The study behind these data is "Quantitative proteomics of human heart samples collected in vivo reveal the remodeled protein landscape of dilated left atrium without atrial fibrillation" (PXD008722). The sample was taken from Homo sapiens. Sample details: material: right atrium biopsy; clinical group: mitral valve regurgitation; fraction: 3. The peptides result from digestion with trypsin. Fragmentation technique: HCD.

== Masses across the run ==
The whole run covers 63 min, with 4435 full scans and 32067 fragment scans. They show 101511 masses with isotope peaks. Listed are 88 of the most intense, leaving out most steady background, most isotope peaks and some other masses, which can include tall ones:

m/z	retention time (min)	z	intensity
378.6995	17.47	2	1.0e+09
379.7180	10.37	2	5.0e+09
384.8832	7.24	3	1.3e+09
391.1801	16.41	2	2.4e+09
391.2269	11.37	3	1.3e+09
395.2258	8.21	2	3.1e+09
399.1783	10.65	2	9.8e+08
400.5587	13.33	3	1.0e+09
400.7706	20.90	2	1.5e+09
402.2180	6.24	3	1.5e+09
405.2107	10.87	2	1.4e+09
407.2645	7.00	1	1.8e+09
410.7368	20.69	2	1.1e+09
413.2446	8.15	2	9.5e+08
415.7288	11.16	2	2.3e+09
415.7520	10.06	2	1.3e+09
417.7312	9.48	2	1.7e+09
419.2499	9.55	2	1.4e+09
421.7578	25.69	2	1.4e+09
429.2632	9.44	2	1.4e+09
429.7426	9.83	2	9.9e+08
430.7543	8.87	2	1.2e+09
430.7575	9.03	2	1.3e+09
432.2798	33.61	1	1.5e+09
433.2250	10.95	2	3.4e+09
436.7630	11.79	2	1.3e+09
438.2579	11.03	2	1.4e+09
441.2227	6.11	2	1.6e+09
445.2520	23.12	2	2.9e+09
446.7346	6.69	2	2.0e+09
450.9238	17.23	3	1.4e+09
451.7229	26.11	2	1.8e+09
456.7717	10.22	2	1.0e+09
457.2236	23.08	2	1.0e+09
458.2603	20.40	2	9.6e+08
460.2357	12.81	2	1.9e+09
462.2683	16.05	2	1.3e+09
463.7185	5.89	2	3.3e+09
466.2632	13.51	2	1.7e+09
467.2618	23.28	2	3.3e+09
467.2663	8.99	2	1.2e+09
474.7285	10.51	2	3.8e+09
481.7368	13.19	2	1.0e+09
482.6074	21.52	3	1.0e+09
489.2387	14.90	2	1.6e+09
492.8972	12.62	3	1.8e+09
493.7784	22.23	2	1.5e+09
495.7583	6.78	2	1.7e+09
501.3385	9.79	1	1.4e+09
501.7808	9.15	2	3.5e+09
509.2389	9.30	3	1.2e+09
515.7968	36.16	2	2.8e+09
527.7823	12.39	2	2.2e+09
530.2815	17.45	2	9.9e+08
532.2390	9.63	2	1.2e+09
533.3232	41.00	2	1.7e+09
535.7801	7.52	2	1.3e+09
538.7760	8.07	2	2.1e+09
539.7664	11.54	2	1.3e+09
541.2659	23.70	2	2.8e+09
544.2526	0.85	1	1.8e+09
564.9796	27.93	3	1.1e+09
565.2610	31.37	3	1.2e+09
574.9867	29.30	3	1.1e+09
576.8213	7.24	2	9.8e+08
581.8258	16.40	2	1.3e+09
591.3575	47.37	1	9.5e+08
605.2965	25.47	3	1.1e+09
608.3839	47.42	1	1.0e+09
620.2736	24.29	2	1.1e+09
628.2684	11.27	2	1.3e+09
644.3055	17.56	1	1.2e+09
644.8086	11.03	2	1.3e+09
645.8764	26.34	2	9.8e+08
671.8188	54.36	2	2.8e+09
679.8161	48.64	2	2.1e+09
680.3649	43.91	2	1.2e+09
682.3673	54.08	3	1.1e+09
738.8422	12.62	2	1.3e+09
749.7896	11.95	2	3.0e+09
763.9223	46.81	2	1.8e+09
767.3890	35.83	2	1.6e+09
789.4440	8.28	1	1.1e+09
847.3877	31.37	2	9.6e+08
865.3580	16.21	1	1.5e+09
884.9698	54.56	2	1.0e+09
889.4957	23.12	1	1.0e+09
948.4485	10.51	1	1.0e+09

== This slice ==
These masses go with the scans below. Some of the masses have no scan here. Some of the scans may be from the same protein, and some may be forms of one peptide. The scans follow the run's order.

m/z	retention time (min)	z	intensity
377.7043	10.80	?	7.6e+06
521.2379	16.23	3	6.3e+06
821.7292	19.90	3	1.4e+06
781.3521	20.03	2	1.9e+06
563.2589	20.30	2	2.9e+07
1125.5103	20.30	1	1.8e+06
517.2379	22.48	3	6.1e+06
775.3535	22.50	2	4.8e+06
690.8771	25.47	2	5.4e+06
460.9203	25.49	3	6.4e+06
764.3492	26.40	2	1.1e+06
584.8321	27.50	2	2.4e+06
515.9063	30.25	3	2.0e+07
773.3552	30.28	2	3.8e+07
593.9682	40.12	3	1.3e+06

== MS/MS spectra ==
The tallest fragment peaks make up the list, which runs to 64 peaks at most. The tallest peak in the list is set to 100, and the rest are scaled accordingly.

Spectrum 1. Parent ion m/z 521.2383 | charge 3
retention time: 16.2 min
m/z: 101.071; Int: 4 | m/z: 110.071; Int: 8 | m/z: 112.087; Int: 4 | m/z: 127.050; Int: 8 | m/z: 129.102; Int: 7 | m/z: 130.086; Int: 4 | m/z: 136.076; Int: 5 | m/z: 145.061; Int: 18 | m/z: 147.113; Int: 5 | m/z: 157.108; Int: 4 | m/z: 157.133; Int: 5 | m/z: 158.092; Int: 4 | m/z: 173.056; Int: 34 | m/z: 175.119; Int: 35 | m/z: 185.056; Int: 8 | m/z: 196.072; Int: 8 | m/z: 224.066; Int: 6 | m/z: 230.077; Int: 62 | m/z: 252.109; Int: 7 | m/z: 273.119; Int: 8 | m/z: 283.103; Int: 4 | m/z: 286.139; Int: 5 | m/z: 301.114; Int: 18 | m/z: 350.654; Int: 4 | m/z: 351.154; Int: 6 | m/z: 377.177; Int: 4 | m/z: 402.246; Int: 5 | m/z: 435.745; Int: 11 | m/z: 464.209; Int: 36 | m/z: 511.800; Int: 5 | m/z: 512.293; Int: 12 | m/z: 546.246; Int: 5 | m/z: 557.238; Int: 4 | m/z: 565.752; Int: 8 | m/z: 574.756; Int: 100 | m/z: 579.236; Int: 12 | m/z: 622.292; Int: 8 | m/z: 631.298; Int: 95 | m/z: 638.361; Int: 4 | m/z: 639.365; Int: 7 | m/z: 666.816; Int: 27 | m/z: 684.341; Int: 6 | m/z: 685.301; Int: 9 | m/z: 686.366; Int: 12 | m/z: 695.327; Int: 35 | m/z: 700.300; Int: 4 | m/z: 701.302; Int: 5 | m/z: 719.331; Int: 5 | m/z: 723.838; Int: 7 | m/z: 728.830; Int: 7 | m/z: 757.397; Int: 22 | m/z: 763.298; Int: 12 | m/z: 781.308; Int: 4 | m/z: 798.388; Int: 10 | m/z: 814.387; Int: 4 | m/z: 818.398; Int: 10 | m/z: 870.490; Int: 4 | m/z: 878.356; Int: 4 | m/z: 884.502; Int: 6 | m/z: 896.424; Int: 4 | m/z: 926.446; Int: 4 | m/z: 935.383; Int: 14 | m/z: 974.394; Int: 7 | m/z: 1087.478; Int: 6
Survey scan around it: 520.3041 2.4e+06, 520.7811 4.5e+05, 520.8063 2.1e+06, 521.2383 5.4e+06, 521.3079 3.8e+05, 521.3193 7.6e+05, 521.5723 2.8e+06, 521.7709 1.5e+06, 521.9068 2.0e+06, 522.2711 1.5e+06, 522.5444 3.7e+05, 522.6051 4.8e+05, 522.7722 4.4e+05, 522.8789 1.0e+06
Proposed sequence: DGGALGRGPW[Oxidation]DSSDR
Reliability: 90%
Not ruled out: n/a
From: Natriuretic peptides A (NPPA, P01160)
Ions assigned: R-NH3 immonium = 112.087, a2 = 145.061, y1-H2O = 157.108, y1-NH3 = 158.092, b2 = 173.056, y1 = 175.119, b3 = 230.077, y2-NH3 = 273.119, b4-H2O = 283.103, b4 = 301.114, y3 = 377.177, y4 = 464.209, y9^2+ = 546.246, y10-H2O^2+ = 565.752, y10^2+ = 574.756, y5 = 579.236, y11-H2O^2+ = 622.292, y11^2+ = 631.298, y12^2+ = 666.816, b8 = 684.341, y13^2+ = 695.327, y14^2+ = 723.838, y6-H2O = 763.298, y6 = 781.308, y7 = 878.356, y8 = 935.383

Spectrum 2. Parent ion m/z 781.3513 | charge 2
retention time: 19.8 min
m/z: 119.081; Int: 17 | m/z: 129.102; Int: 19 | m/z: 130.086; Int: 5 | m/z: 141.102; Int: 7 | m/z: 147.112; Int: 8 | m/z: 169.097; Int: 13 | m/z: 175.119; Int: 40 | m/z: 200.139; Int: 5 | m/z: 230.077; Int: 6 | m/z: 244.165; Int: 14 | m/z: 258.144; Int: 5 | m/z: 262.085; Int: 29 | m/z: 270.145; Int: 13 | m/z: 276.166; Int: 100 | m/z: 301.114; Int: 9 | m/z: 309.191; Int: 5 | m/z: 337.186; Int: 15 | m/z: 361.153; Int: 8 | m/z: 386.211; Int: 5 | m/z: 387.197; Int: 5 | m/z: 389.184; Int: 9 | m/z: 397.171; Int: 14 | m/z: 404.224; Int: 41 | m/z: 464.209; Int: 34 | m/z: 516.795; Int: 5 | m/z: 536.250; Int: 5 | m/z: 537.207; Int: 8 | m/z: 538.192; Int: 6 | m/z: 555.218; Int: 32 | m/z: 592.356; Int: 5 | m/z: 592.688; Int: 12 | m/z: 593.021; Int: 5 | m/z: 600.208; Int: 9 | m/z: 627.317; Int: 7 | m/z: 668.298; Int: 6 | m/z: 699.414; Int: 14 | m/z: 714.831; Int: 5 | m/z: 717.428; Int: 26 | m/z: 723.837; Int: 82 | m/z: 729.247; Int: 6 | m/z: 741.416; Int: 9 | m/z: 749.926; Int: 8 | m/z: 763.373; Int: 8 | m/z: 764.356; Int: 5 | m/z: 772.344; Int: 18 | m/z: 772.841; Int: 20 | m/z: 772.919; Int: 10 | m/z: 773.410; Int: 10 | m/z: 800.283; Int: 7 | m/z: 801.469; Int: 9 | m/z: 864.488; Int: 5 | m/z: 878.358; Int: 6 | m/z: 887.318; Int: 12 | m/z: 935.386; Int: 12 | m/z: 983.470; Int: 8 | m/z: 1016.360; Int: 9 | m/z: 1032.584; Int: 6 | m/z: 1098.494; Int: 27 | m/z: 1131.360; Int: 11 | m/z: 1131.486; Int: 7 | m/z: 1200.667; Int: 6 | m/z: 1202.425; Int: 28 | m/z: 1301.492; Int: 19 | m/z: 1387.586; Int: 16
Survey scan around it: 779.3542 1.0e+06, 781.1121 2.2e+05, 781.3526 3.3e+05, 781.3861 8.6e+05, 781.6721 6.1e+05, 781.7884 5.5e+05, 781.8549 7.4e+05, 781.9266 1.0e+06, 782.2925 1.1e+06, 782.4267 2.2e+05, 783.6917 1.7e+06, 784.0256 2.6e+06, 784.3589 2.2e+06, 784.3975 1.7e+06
Same neutral mass as scan 1, at another charge, but 4 min later. The peaks in common include that scan's b3, b4, y1, y4, y7, y8 and y14^2+.
Proposed sequence: DGGALGRGPW[Oxidation]DSSDR
Reliability: 70%
Not ruled out: DGGALGRGP[Oxidation]WDSSDR - 5%
From: Natriuretic peptides A (NPPA, P01160), if the peptide is right
Ions assigned, assuming the first: y1 = 175.119, b3 = 230.077, b4 = 301.114, y4 = 464.209, b7 = 627.317, y14-H2O^2+ = 714.831, y14^2+ = 723.837, precursor-H2O^2+ = 772.344, precursor-NH3^2+ = 772.841, y7 = 878.358, y8 = 935.386, b10 = 983.470, b11 = 1098.494, y10-NH3 = 1131.486, b14 = 1387.586

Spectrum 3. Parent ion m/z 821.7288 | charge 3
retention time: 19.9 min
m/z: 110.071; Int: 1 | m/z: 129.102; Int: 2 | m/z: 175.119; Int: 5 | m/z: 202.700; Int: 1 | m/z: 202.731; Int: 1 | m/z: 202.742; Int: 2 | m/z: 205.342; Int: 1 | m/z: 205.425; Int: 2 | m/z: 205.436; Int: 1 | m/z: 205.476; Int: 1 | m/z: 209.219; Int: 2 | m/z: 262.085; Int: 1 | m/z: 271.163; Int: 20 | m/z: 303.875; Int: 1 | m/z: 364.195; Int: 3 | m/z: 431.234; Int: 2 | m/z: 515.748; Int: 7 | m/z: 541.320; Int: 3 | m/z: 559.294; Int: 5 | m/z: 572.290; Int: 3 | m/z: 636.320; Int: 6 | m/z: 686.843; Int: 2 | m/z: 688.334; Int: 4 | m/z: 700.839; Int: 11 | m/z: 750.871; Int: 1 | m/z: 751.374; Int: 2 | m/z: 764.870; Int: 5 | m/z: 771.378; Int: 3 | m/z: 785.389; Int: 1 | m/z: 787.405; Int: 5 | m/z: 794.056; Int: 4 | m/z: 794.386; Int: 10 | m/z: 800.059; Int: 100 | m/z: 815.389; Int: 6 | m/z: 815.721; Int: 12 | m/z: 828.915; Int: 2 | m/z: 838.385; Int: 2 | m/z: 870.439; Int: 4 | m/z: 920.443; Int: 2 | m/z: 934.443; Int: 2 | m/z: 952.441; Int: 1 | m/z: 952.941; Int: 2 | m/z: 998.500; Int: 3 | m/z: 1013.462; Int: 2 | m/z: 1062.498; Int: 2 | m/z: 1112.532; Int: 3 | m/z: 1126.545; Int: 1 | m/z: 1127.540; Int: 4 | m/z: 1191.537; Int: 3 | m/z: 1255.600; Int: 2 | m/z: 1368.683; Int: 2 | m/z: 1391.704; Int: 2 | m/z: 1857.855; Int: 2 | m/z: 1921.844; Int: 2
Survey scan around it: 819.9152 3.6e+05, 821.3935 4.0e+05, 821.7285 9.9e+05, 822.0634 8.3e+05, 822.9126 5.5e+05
Proposed sequence: RRLDGESSELQEQM[Oxidation]VEQQQR at M+1
Reliability: 99%
Not ruled out: n/a
From: Myosin-14 (MYH14, Q7Z406)
Ions assigned: y1 = 175.119, b4^2+ = 271.163, b6^2+ = 364.195, y3 = 431.234, b9^2+ = 515.748, b4 = 541.320, y4 = 559.294, b10^2+ = 572.290, b11^2+ = 636.320, y5 = 688.334, b12^2+ = 700.839, b13^2+ = 764.870, y6 = 787.405, precursor-CH4SO^3+ = 800.059, precursor-H2O^3+ = 815.389, precursor-NH3^3+ = 815.721, b14^2+ = 838.385, y7-CH4SO = 870.439, y7 = 934.443, b16^2+ = 952.441, b16^2+ isotope = 952.941, y8-CH4SO = 998.500, b9-NH3 = 1013.462, y8 = 1062.498, b10-NH3 = 1126.545, y9-CH4SO = 1127.540, y9 = 1191.537, y10-CH4SO = 1255.600, y11-CH4SO = 1368.683, y16-CH4SO = 1857.855, y16 = 1921.844

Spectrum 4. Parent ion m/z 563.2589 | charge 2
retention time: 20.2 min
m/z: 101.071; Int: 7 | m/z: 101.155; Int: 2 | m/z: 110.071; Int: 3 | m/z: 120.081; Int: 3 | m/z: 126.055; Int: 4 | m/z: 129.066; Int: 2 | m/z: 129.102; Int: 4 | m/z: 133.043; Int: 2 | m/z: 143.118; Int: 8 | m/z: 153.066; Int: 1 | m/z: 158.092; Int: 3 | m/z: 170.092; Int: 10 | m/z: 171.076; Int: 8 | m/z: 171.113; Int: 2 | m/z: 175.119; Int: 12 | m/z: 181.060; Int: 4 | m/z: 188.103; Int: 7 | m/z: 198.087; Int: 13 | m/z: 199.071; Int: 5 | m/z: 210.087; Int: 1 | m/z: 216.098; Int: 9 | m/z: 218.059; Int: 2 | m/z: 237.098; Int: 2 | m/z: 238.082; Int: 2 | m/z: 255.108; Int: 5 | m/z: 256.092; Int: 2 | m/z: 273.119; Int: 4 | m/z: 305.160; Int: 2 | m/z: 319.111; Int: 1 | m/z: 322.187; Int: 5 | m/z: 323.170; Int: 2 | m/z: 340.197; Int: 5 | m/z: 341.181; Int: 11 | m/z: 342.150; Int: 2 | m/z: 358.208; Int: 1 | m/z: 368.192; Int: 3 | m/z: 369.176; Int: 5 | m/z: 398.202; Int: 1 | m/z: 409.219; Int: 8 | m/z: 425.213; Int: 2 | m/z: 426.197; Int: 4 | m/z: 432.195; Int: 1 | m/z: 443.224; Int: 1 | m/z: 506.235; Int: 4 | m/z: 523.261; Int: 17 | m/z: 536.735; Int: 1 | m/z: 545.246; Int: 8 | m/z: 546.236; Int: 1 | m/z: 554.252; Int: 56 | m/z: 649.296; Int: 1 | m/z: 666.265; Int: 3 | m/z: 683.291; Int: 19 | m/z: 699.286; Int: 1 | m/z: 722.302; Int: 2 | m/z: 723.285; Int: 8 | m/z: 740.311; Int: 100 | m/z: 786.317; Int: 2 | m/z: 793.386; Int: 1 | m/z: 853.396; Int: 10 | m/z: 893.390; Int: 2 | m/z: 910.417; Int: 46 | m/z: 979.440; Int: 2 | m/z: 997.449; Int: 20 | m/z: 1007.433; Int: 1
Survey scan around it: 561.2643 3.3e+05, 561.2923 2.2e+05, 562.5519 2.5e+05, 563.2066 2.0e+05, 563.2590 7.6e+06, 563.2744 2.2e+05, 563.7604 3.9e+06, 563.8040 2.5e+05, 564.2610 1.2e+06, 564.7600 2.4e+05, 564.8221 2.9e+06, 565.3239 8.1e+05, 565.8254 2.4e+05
Proposed sequence: QSGLGC[Carbamidomethyl]NSFR
Reliability: 99%
Not ruled out: n/a
From: Natriuretic peptides A (NPPA, P01160)
Ions assigned: a1 = 101.071, F immonium = 120.081, C(cam) immonium = 133.043, internal GL-CO = 143.118, y1-NH3 = 158.092, internal GL = 171.113, y1 = 175.119, a2 = 188.103, b2-H2O = 198.087, b2-NH3 = 199.071, b2 = 216.098, internal GC[Carbamidomethyl] = 218.059, b3-H2O = 255.108, b3-NH3 = 256.092, b3 = 273.119, y2-NH3 = 305.160, y2 = 322.187, y5^2+ = 342.150, b4-H2O = 368.192, b4-NH3 = 369.176, y3 = 409.219, b5-H2O = 425.213, b5-NH3 = 426.197, b5 = 443.224, y4-NH3 = 506.235, y4 = 523.261, precursor-H2O^2+ = 554.252, y5-NH3 = 666.265, y5 = 683.291, b7-H2O = 699.286, y6-H2O = 722.302, y6-NH3 = 723.285, y6 = 740.311, b8-H2O = 786.317, y7 = 853.396, y8-NH3 = 893.390, y8 = 910.417, y9-H2O = 979.440, y9 = 997.449

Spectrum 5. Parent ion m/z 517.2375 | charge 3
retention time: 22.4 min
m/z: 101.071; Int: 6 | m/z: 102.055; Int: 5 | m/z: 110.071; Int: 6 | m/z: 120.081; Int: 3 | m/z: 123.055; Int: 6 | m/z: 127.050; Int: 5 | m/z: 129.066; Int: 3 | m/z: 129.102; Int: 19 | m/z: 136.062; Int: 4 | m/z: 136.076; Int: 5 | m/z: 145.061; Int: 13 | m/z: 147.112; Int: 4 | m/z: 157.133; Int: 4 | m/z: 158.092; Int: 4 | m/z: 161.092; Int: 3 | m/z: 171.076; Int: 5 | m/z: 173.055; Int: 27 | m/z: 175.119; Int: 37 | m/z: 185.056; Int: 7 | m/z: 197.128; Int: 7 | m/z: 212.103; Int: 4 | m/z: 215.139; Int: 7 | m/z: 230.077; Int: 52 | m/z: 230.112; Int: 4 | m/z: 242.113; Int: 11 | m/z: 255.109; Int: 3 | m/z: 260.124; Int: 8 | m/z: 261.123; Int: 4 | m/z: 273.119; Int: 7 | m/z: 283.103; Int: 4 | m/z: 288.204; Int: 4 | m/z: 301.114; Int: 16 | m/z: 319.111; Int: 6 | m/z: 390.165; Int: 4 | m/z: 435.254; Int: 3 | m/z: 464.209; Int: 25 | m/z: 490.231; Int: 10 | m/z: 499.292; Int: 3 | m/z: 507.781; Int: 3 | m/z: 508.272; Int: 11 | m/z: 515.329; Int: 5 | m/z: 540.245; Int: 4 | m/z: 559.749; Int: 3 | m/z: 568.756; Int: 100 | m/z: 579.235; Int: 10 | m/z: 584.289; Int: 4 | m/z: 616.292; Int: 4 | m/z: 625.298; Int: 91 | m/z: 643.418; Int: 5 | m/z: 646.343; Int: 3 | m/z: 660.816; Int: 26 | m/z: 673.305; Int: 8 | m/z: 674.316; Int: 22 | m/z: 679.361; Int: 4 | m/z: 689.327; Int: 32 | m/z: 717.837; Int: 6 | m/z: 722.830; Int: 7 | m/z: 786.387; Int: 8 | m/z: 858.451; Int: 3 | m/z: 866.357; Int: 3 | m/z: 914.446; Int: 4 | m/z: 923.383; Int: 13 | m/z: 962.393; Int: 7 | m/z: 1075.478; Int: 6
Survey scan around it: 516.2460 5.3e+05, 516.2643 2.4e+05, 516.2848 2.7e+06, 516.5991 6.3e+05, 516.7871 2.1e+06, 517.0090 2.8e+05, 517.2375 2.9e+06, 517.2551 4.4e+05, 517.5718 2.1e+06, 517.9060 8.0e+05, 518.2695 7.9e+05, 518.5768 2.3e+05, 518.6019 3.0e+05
Against scan 1, this peptide measures about 12.00 Da lighter. Recurring here: scan 1's b2, b3, b4, y1, y4 and y5. Shifted by that mass, divided by the ion's charge: that scan's y7 to 866.357, y8 to 923.383, y9^2+ to 540.245, y10^2+ to 568.756, y11^2+ to 625.298.
Proposed sequence: DGGALGRGPW[Trp->Kynurenin]DSSDR
Reliability: 90%
Not ruled out: n/a
From: Natriuretic peptides A (NPPA, P01160)
Ions assigned: internal GA-CO = 101.071, internal GA = 129.066, a2 = 145.061, y1-NH3 = 158.092, b2 = 173.055, y1 = 175.119, b3 = 230.077, y2-NH3 = 273.119, b4-H2O = 283.103, b4 = 301.114, y4 = 464.209, y9^2+ = 540.245, y10-H2O^2+ = 559.749, y10^2+ = 568.756, y5 = 579.235, y11-H2O^2+ = 616.292, y11^2+ = 625.298, y12^2+ = 660.816, y13^2+ = 689.327, y14^2+ = 717.837, y7 = 866.357, y8 = 923.383

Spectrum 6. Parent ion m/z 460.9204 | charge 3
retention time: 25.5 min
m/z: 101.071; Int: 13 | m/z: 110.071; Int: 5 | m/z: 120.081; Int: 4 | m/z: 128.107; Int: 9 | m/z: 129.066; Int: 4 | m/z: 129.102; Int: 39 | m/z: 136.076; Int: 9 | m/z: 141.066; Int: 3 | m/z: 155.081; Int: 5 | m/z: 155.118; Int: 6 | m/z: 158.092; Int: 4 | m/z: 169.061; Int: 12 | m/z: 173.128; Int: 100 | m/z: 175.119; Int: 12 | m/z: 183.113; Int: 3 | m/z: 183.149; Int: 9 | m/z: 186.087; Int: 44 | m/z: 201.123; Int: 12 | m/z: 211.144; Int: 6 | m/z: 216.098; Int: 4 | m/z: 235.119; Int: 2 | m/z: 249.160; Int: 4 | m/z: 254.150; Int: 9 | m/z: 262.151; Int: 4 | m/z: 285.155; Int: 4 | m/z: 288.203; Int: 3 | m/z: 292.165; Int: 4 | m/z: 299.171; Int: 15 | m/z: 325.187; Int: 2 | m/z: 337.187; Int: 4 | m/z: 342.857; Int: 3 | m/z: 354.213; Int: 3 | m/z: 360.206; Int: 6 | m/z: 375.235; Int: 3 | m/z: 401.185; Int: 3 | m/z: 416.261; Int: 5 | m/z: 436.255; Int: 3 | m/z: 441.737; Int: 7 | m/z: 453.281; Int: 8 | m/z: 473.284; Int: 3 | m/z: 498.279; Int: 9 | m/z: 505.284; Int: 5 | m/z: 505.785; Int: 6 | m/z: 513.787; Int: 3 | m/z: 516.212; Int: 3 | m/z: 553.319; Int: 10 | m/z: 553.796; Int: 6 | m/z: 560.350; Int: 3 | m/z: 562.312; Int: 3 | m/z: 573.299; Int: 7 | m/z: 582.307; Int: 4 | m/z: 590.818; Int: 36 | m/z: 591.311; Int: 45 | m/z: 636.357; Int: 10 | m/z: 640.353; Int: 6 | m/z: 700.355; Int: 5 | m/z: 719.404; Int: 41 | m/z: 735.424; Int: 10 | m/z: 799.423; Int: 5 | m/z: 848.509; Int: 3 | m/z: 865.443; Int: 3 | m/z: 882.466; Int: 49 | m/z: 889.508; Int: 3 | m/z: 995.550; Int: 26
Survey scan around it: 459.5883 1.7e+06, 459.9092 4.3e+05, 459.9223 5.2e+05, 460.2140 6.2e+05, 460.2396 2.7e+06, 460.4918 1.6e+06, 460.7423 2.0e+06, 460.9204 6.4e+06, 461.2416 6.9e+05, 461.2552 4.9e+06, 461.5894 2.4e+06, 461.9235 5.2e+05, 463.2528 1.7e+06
Proposed sequence: TVGQLYKESLSR
Reliability: 99%
Not ruled out: n/a
From: Myosin-14 (MYH14, Q7Z406)
Ions assigned: Q immonium = 101.071, Y immonium = 136.076, y1-NH3 = 158.092, a2 = 173.128, y1 = 175.119, b2-H2O = 183.113, internal GQ = 186.087, b2 = 201.123, y2 = 262.151, internal VGQ = 285.155, internal YK = 292.165, internal GQL = 299.171, y6^2+ = 360.206, y3 = 375.235, y7^2+ = 441.737, y8^2+ = 498.279, y9-NH3^2+ = 553.796, y9^2+ = 562.312, y5-H2O = 573.299, y10-NH3^2+ = 582.307, y10^2+ = 590.818, y5 = 591.311, y11^2+ = 640.353, y6 = 719.404, y7-NH3 = 865.443, y7 = 882.466, y8 = 995.550
Likely co-fragmented peptide: KAPGVM[Oxidation]DNPLVM[Oxidation]HQLR, 4+, precursor 460.24. Ions: y2 = 288.203, b4 = 354.213, y3 = 416.261, b5 = 453.281, y4 = 553.319, y5 = 700.355, y6 = 799.423

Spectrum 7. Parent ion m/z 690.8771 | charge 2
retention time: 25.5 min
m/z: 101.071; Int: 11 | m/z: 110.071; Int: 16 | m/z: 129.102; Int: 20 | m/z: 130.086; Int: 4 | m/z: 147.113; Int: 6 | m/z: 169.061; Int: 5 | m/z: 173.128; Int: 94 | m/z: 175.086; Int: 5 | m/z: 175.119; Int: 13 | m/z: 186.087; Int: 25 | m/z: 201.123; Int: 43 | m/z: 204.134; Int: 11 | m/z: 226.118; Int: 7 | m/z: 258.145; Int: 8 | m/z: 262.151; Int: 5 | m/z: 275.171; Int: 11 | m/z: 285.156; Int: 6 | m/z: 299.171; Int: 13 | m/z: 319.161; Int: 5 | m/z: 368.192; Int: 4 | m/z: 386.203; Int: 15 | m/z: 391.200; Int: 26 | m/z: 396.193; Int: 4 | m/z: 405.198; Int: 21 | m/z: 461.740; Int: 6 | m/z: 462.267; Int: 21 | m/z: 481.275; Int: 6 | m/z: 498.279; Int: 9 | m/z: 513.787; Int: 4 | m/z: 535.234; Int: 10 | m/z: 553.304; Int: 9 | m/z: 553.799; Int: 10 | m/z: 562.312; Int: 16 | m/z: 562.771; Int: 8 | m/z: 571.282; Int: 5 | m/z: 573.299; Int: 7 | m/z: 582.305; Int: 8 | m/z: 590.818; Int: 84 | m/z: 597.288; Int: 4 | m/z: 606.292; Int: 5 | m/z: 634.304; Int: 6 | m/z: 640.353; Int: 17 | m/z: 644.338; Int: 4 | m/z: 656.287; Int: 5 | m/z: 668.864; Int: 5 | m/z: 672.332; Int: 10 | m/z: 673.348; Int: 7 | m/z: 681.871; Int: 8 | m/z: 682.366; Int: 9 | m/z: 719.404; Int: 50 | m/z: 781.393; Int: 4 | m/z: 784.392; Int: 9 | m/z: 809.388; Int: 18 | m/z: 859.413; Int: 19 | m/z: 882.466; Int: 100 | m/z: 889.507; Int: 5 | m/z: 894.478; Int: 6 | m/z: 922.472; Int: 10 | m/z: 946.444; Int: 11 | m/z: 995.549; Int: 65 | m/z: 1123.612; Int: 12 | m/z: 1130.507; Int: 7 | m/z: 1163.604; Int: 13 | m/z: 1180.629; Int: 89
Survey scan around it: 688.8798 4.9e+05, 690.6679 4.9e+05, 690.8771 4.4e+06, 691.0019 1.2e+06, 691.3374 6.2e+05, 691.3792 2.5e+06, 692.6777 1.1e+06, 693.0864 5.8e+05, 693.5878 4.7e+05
Same neutral mass as scan 6, at another charge and at about the same time. Recurring here: that scan's y2, y6, y7, y8, y8^2+, y9^2+, y10^2+ and y11^2+.
Proposed sequence: TVGQLYKESLSR
Reliability: 99%
Not ruled out: n/a
From: Myosin-14 (MYH14, Q7Z406)
Ions assigned: Q immonium = 101.071, a2 = 173.128, y1 = 175.119, internal GQ = 186.087, b2 = 201.123, b3 = 258.145, y2 = 262.151, internal VGQ = 285.156, internal GQL = 299.171, b4-H2O = 368.192, b4 = 386.203, y4 = 462.267, b5-H2O = 481.275, y8^2+ = 498.279, y9-H2O^2+ = 553.304, y9-NH3^2+ = 553.799, y9^2+ = 562.312, y5-H2O = 573.299, y10-NH3^2+ = 582.305, y10^2+ = 590.818, y11^2+ = 640.353, b6-H2O = 644.338, precursor-H2O^2+ = 681.871, precursor-NH3^2+ = 682.366, y6 = 719.404, y7 = 882.466, y8 = 995.549, y9 = 1123.612, y10-NH3 = 1163.604, y10 = 1180.629

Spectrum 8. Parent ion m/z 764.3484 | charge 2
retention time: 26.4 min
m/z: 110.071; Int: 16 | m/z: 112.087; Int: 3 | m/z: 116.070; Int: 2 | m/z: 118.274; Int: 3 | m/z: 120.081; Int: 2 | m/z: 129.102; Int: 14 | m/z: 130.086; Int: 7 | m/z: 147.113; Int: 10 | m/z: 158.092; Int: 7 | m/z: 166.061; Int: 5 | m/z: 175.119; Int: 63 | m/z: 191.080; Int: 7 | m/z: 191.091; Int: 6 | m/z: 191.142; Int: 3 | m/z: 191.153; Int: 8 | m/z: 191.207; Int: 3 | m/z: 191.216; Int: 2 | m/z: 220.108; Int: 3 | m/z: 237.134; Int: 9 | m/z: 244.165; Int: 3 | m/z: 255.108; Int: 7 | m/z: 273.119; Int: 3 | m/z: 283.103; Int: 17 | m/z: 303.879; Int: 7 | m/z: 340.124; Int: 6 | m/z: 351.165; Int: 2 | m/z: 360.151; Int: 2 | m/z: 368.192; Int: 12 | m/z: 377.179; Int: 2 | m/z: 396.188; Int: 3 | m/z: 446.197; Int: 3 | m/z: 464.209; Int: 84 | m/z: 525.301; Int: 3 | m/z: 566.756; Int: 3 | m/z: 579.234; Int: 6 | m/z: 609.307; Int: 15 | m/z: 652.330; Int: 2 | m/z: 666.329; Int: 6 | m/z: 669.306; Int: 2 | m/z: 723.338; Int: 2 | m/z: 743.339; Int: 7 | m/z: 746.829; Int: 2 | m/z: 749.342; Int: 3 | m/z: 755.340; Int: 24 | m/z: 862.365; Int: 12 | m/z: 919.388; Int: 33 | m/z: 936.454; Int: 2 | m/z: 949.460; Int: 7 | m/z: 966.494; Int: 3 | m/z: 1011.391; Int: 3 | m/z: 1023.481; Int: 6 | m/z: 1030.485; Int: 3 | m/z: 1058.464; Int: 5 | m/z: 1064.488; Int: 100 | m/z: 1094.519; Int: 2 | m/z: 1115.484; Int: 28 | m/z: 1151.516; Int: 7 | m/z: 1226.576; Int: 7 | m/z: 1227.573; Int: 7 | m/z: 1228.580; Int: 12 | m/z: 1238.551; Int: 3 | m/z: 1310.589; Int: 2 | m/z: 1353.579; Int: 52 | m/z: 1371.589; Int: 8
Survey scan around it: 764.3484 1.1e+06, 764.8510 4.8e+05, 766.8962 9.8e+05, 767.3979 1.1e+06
Compared with scan 5, this peptide measures about 22.01 Da lighter. Recurring here: that scan's y1, y4 and y5.
Proposed sequence: D[Dehydrated]GGALGRGPWDSSDR
Reliability: 85%
Not ruled out: n/a
From: Natriuretic peptides A (NPPA, P01160)
Ions assigned: R-NH3 immonium = 112.087, y1-NH3 = 158.092, y1 = 175.119, a4 = 255.108, y2-NH3 = 273.119, b4 = 283.103, y3-NH3 = 360.151, a5 = 368.192, y3 = 377.179, b5 = 396.188, y4-H2O = 446.197, y4 = 464.209, y10^2+ = 566.756, y5 = 579.234, b7 = 609.307, b8 = 666.329, precursor-H2O^2+ = 755.340, y7 = 862.365, y8 = 919.388, b10 = 949.460, y9-NH3 = 1058.464, b11 = 1064.488, y10-NH3 = 1115.484, b12 = 1151.516, y11-H2O = 1227.573, y11-NH3 = 1228.580, b13 = 1238.551, b14 = 1353.579

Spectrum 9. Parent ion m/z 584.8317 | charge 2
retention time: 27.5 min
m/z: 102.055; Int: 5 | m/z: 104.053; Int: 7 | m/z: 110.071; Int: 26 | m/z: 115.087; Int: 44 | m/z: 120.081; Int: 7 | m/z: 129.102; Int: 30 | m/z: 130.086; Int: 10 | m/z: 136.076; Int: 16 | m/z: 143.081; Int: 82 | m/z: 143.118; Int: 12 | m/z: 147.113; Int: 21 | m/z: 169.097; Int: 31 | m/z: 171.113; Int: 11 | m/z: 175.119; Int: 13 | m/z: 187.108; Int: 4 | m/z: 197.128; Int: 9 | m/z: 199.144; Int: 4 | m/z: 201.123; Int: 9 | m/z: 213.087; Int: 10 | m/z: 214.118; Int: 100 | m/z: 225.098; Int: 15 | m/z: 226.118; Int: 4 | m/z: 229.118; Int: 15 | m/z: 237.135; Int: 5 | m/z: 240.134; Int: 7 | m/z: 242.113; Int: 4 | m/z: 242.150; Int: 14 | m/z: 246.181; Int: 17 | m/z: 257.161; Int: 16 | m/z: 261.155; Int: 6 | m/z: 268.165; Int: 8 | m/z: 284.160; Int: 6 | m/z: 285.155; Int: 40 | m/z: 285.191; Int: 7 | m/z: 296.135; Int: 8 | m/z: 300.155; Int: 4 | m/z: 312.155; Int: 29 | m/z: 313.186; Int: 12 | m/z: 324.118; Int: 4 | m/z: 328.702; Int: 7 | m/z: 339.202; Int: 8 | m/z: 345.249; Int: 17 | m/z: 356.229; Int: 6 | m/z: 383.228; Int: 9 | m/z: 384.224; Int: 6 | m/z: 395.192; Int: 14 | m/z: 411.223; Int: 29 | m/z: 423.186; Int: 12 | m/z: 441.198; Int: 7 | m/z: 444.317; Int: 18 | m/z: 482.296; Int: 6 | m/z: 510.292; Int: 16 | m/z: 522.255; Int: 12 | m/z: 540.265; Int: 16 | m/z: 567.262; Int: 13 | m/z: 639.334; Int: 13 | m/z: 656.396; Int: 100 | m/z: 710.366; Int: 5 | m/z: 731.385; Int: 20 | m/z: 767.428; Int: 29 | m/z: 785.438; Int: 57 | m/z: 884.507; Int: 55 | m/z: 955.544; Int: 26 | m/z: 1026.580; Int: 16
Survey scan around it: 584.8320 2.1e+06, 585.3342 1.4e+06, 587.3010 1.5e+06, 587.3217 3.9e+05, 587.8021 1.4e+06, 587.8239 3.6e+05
Proposed sequence: AAAAVEPDVVVK
Reliability: 99%
Not ruled out: n/a
From: Selenoprotein S (SELENOS, Q9BQE4)
Ions assigned: E immonium = 102.055, a2 = 115.087, y1-H2O = 129.102, y1-NH3 = 130.086, b2 = 143.081, internal AV-CO = 143.118, y1 = 147.113, internal AV = 171.113, internal VV = 199.144, internal VE-CO = 201.123, internal PD = 213.087, b3 = 214.118, internal VE = 229.118, internal AAV = 242.150, y2 = 246.181, a4 = 257.161, b4 = 285.155, internal AVE = 300.155, internal PDV = 312.155, internal AAAV = 313.186, y6^2+ = 328.702, y3 = 345.249, a5 = 356.229, b5 = 384.224, internal PDVV = 411.223, internal VEPD = 441.198, y4 = 444.317, internal PDVVV = 510.292, y6 = 656.396, y7-H2O = 767.428, y7 = 785.438, y8 = 884.507, y9 = 955.544, y10 = 1026.580

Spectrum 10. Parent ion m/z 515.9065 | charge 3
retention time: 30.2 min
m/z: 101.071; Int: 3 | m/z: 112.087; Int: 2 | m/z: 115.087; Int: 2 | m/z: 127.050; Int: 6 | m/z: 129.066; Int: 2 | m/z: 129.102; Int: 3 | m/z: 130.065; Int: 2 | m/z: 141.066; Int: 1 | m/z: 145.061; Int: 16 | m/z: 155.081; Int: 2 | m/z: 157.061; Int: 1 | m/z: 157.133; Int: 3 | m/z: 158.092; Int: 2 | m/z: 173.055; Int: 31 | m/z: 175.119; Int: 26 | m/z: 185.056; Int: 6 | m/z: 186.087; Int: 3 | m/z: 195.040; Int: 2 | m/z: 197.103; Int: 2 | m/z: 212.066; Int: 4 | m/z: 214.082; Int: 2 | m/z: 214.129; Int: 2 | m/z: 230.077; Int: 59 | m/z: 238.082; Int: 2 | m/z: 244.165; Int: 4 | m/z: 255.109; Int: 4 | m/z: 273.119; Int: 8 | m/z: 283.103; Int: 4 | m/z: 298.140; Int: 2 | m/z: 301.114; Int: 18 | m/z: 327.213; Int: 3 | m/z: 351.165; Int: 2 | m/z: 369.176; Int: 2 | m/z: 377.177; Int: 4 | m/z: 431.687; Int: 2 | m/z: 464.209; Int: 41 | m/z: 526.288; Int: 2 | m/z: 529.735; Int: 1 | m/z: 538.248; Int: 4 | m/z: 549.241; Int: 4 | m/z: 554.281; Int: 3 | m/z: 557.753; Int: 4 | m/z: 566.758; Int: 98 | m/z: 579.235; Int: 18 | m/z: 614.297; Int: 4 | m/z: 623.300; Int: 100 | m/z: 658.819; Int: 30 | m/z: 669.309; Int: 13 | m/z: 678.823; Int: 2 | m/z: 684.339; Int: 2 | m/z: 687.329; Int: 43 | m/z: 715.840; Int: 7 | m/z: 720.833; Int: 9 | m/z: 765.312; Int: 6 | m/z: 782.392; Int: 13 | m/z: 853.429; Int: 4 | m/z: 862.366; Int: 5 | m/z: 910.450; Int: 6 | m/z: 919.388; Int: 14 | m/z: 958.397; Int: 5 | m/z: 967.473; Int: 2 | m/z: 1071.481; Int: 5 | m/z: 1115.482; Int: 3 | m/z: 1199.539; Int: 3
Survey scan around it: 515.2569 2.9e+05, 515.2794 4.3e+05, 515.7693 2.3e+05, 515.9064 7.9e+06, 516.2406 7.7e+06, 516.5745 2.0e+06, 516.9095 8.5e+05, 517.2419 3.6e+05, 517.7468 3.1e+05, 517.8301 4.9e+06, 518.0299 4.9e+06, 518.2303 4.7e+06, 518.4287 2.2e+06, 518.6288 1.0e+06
Relative to scan 5, the neutral mass is about 3.99 Da lighter. Recurring here: scan 5's b2, b3, b4, y1, y4 and y5. Moved by the same mass, divided by the ion's charge: scan 5's y7 to 862.366, y8 to 919.388, y9^2+ to 538.248, y10^2+ to 566.758, y11^2+ to 623.300.
Proposed sequence: DGGALGRGPWDSSDR
Reliability: 99%
Not ruled out: n/a
From: Natriuretic peptides A (NPPA, P01160)
Ions assigned: internal GA-CO = 101.071, R-NH3 immonium = 112.087, internal GA = 129.066, a2 = 145.061, internal GP = 155.081, y1-NH3 = 158.092, b2 = 173.055, y1 = 175.119, internal GGA = 186.087, b3-H2O = 212.066, internal GR = 214.129, b3 = 230.077, y2-NH3 = 273.119, b4-H2O = 283.103, b4 = 301.114, internal LGR = 327.213, y3 = 377.177, y7^2+ = 431.687, y4 = 464.209, y9-NH3^2+ = 529.735, y9^2+ = 538.248, y10-H2O^2+ = 557.753, y10^2+ = 566.758, y5 = 579.235, y11-H2O^2+ = 614.297, y11^2+ = 623.300, y12^2+ = 658.819, y13-NH3^2+ = 678.823, b8 = 684.339, y13^2+ = 687.329, y14^2+ = 715.840, y6 = 765.312, y7 = 862.366, y8 = 919.388, b10 = 967.473, y10-NH3 = 1115.482

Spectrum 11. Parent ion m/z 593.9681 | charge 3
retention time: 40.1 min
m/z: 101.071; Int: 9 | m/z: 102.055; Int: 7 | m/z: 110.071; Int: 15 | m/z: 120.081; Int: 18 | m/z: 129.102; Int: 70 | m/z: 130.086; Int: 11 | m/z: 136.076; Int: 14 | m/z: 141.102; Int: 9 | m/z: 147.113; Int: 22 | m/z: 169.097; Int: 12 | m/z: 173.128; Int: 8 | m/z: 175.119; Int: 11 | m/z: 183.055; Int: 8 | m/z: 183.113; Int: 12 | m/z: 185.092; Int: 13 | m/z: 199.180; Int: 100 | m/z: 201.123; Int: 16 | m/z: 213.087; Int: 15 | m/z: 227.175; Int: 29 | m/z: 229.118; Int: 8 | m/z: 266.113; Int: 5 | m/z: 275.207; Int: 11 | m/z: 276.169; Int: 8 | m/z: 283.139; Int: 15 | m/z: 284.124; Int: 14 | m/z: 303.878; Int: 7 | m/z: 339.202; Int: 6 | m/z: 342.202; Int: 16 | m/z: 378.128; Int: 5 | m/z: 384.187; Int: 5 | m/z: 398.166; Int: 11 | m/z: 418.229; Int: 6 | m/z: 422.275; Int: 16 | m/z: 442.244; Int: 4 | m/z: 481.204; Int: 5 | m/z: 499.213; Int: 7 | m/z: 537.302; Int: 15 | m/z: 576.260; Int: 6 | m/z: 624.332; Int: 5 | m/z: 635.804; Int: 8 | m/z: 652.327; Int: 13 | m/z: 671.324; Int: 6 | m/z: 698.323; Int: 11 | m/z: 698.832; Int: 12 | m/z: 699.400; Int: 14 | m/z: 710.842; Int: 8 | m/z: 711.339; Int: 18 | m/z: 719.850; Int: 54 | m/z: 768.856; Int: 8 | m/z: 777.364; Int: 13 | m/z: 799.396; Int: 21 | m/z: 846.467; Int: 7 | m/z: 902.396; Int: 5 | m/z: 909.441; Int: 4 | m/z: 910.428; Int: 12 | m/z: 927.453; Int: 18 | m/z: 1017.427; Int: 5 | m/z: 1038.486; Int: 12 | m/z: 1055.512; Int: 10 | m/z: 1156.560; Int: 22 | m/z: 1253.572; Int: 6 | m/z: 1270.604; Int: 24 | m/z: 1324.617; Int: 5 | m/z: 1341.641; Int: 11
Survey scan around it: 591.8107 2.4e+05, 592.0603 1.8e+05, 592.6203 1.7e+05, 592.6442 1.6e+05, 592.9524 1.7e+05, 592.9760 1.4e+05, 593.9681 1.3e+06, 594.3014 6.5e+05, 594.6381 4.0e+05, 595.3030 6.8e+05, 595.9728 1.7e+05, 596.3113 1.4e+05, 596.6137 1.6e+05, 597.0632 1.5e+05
Proposed sequence: LLDPANTQQFDDFKK
Reliability: 99%
Not ruled out: n/a
From: GATOR2 complex protein WDR59 (WDR59, Q6PJI9)
Ions assigned: Q immonium = 101.071, F immonium = 120.081, y1-H2O = 129.102, y1-NH3 = 130.086, internal PA-CO = 141.102, y1 = 147.113, internal PA = 169.097, internal DP-CO = 185.092, a2 = 199.180, internal LD-CO = 201.123, internal DP = 213.087, b2 = 227.175, internal LD = 229.118, y2 = 275.207, internal FK = 276.169, internal PAN = 283.139, internal DPA = 284.124, b3 = 342.202, internal FDD = 378.128, internal PANT = 384.187, internal DPAN = 398.166, y3 = 422.275, y4 = 537.302, b6 = 624.332, y10^2+ = 635.804, y5 = 652.327, y11^2+ = 671.324, y12-H2O^2+ = 710.842, y12-NH3^2+ = 711.339, y12^2+ = 719.850, y13-NH3^2+ = 768.856, y13^2+ = 777.364, y6 = 799.396, y7-H2O = 909.441, y7-NH3 = 910.428, y7 = 927.453, y8-NH3 = 1038.486, y8 = 1055.512, y9 = 1156.560, y10-NH3 = 1253.572, y10 = 1270.604, y11-NH3 = 1324.617, y11 = 1341.641

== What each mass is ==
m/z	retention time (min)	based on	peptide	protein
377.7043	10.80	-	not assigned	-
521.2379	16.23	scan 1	DGGALGRGPW[Oxidation]DSSDR	NPPA
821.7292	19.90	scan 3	RRLDGESSELQEQM[Oxidation]VEQQQR at M+1	MYH14
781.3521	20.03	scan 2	DGGALGRGPW[Oxidation]DSSDR (uncertain)	NPPA, if the peptide is right
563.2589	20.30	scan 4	QSGLGC[Carbamidomethyl]NSFR	NPPA
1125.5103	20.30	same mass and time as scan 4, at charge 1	QSGLGC[Carbamidomethyl]NSFR	NPPA
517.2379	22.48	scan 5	DGGALGRGPW[Trp->Kynurenin]DSSDR	NPPA
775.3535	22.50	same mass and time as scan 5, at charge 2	DGGALGRGPW[Trp->Kynurenin]DSSDR	NPPA
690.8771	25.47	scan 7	TVGQLYKESLSR	MYH14
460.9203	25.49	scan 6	TVGQLYKESLSR	MYH14
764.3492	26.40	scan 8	D[Dehydrated]GGALGRGPWDSSDR	NPPA
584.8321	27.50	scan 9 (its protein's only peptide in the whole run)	AAAAVEPDVVVK	SELENOS (rests on one peptide)
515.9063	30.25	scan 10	DGGALGRGPWDSSDR	NPPA
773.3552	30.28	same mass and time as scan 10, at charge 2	DGGALGRGPWDSSDR	NPPA
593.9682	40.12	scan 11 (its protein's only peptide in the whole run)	LLDPANTQQFDDFKK	WDR59 (rests on one peptide)

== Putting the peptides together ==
- Scans 1, 4, 5, 8 and 10: 2 peptides of Natriuretic peptides A (NPPA, P01160). These scans cover residues 93-107 and 141-150 of its 151 residues. Scan 2 may belong here too.
- Scans 3, 6 and 7: 2 peptides of Myosin-14 (MYH14, Q7Z406). These scans cover residues 669-680 and 1075-1094 of its 1995 residues.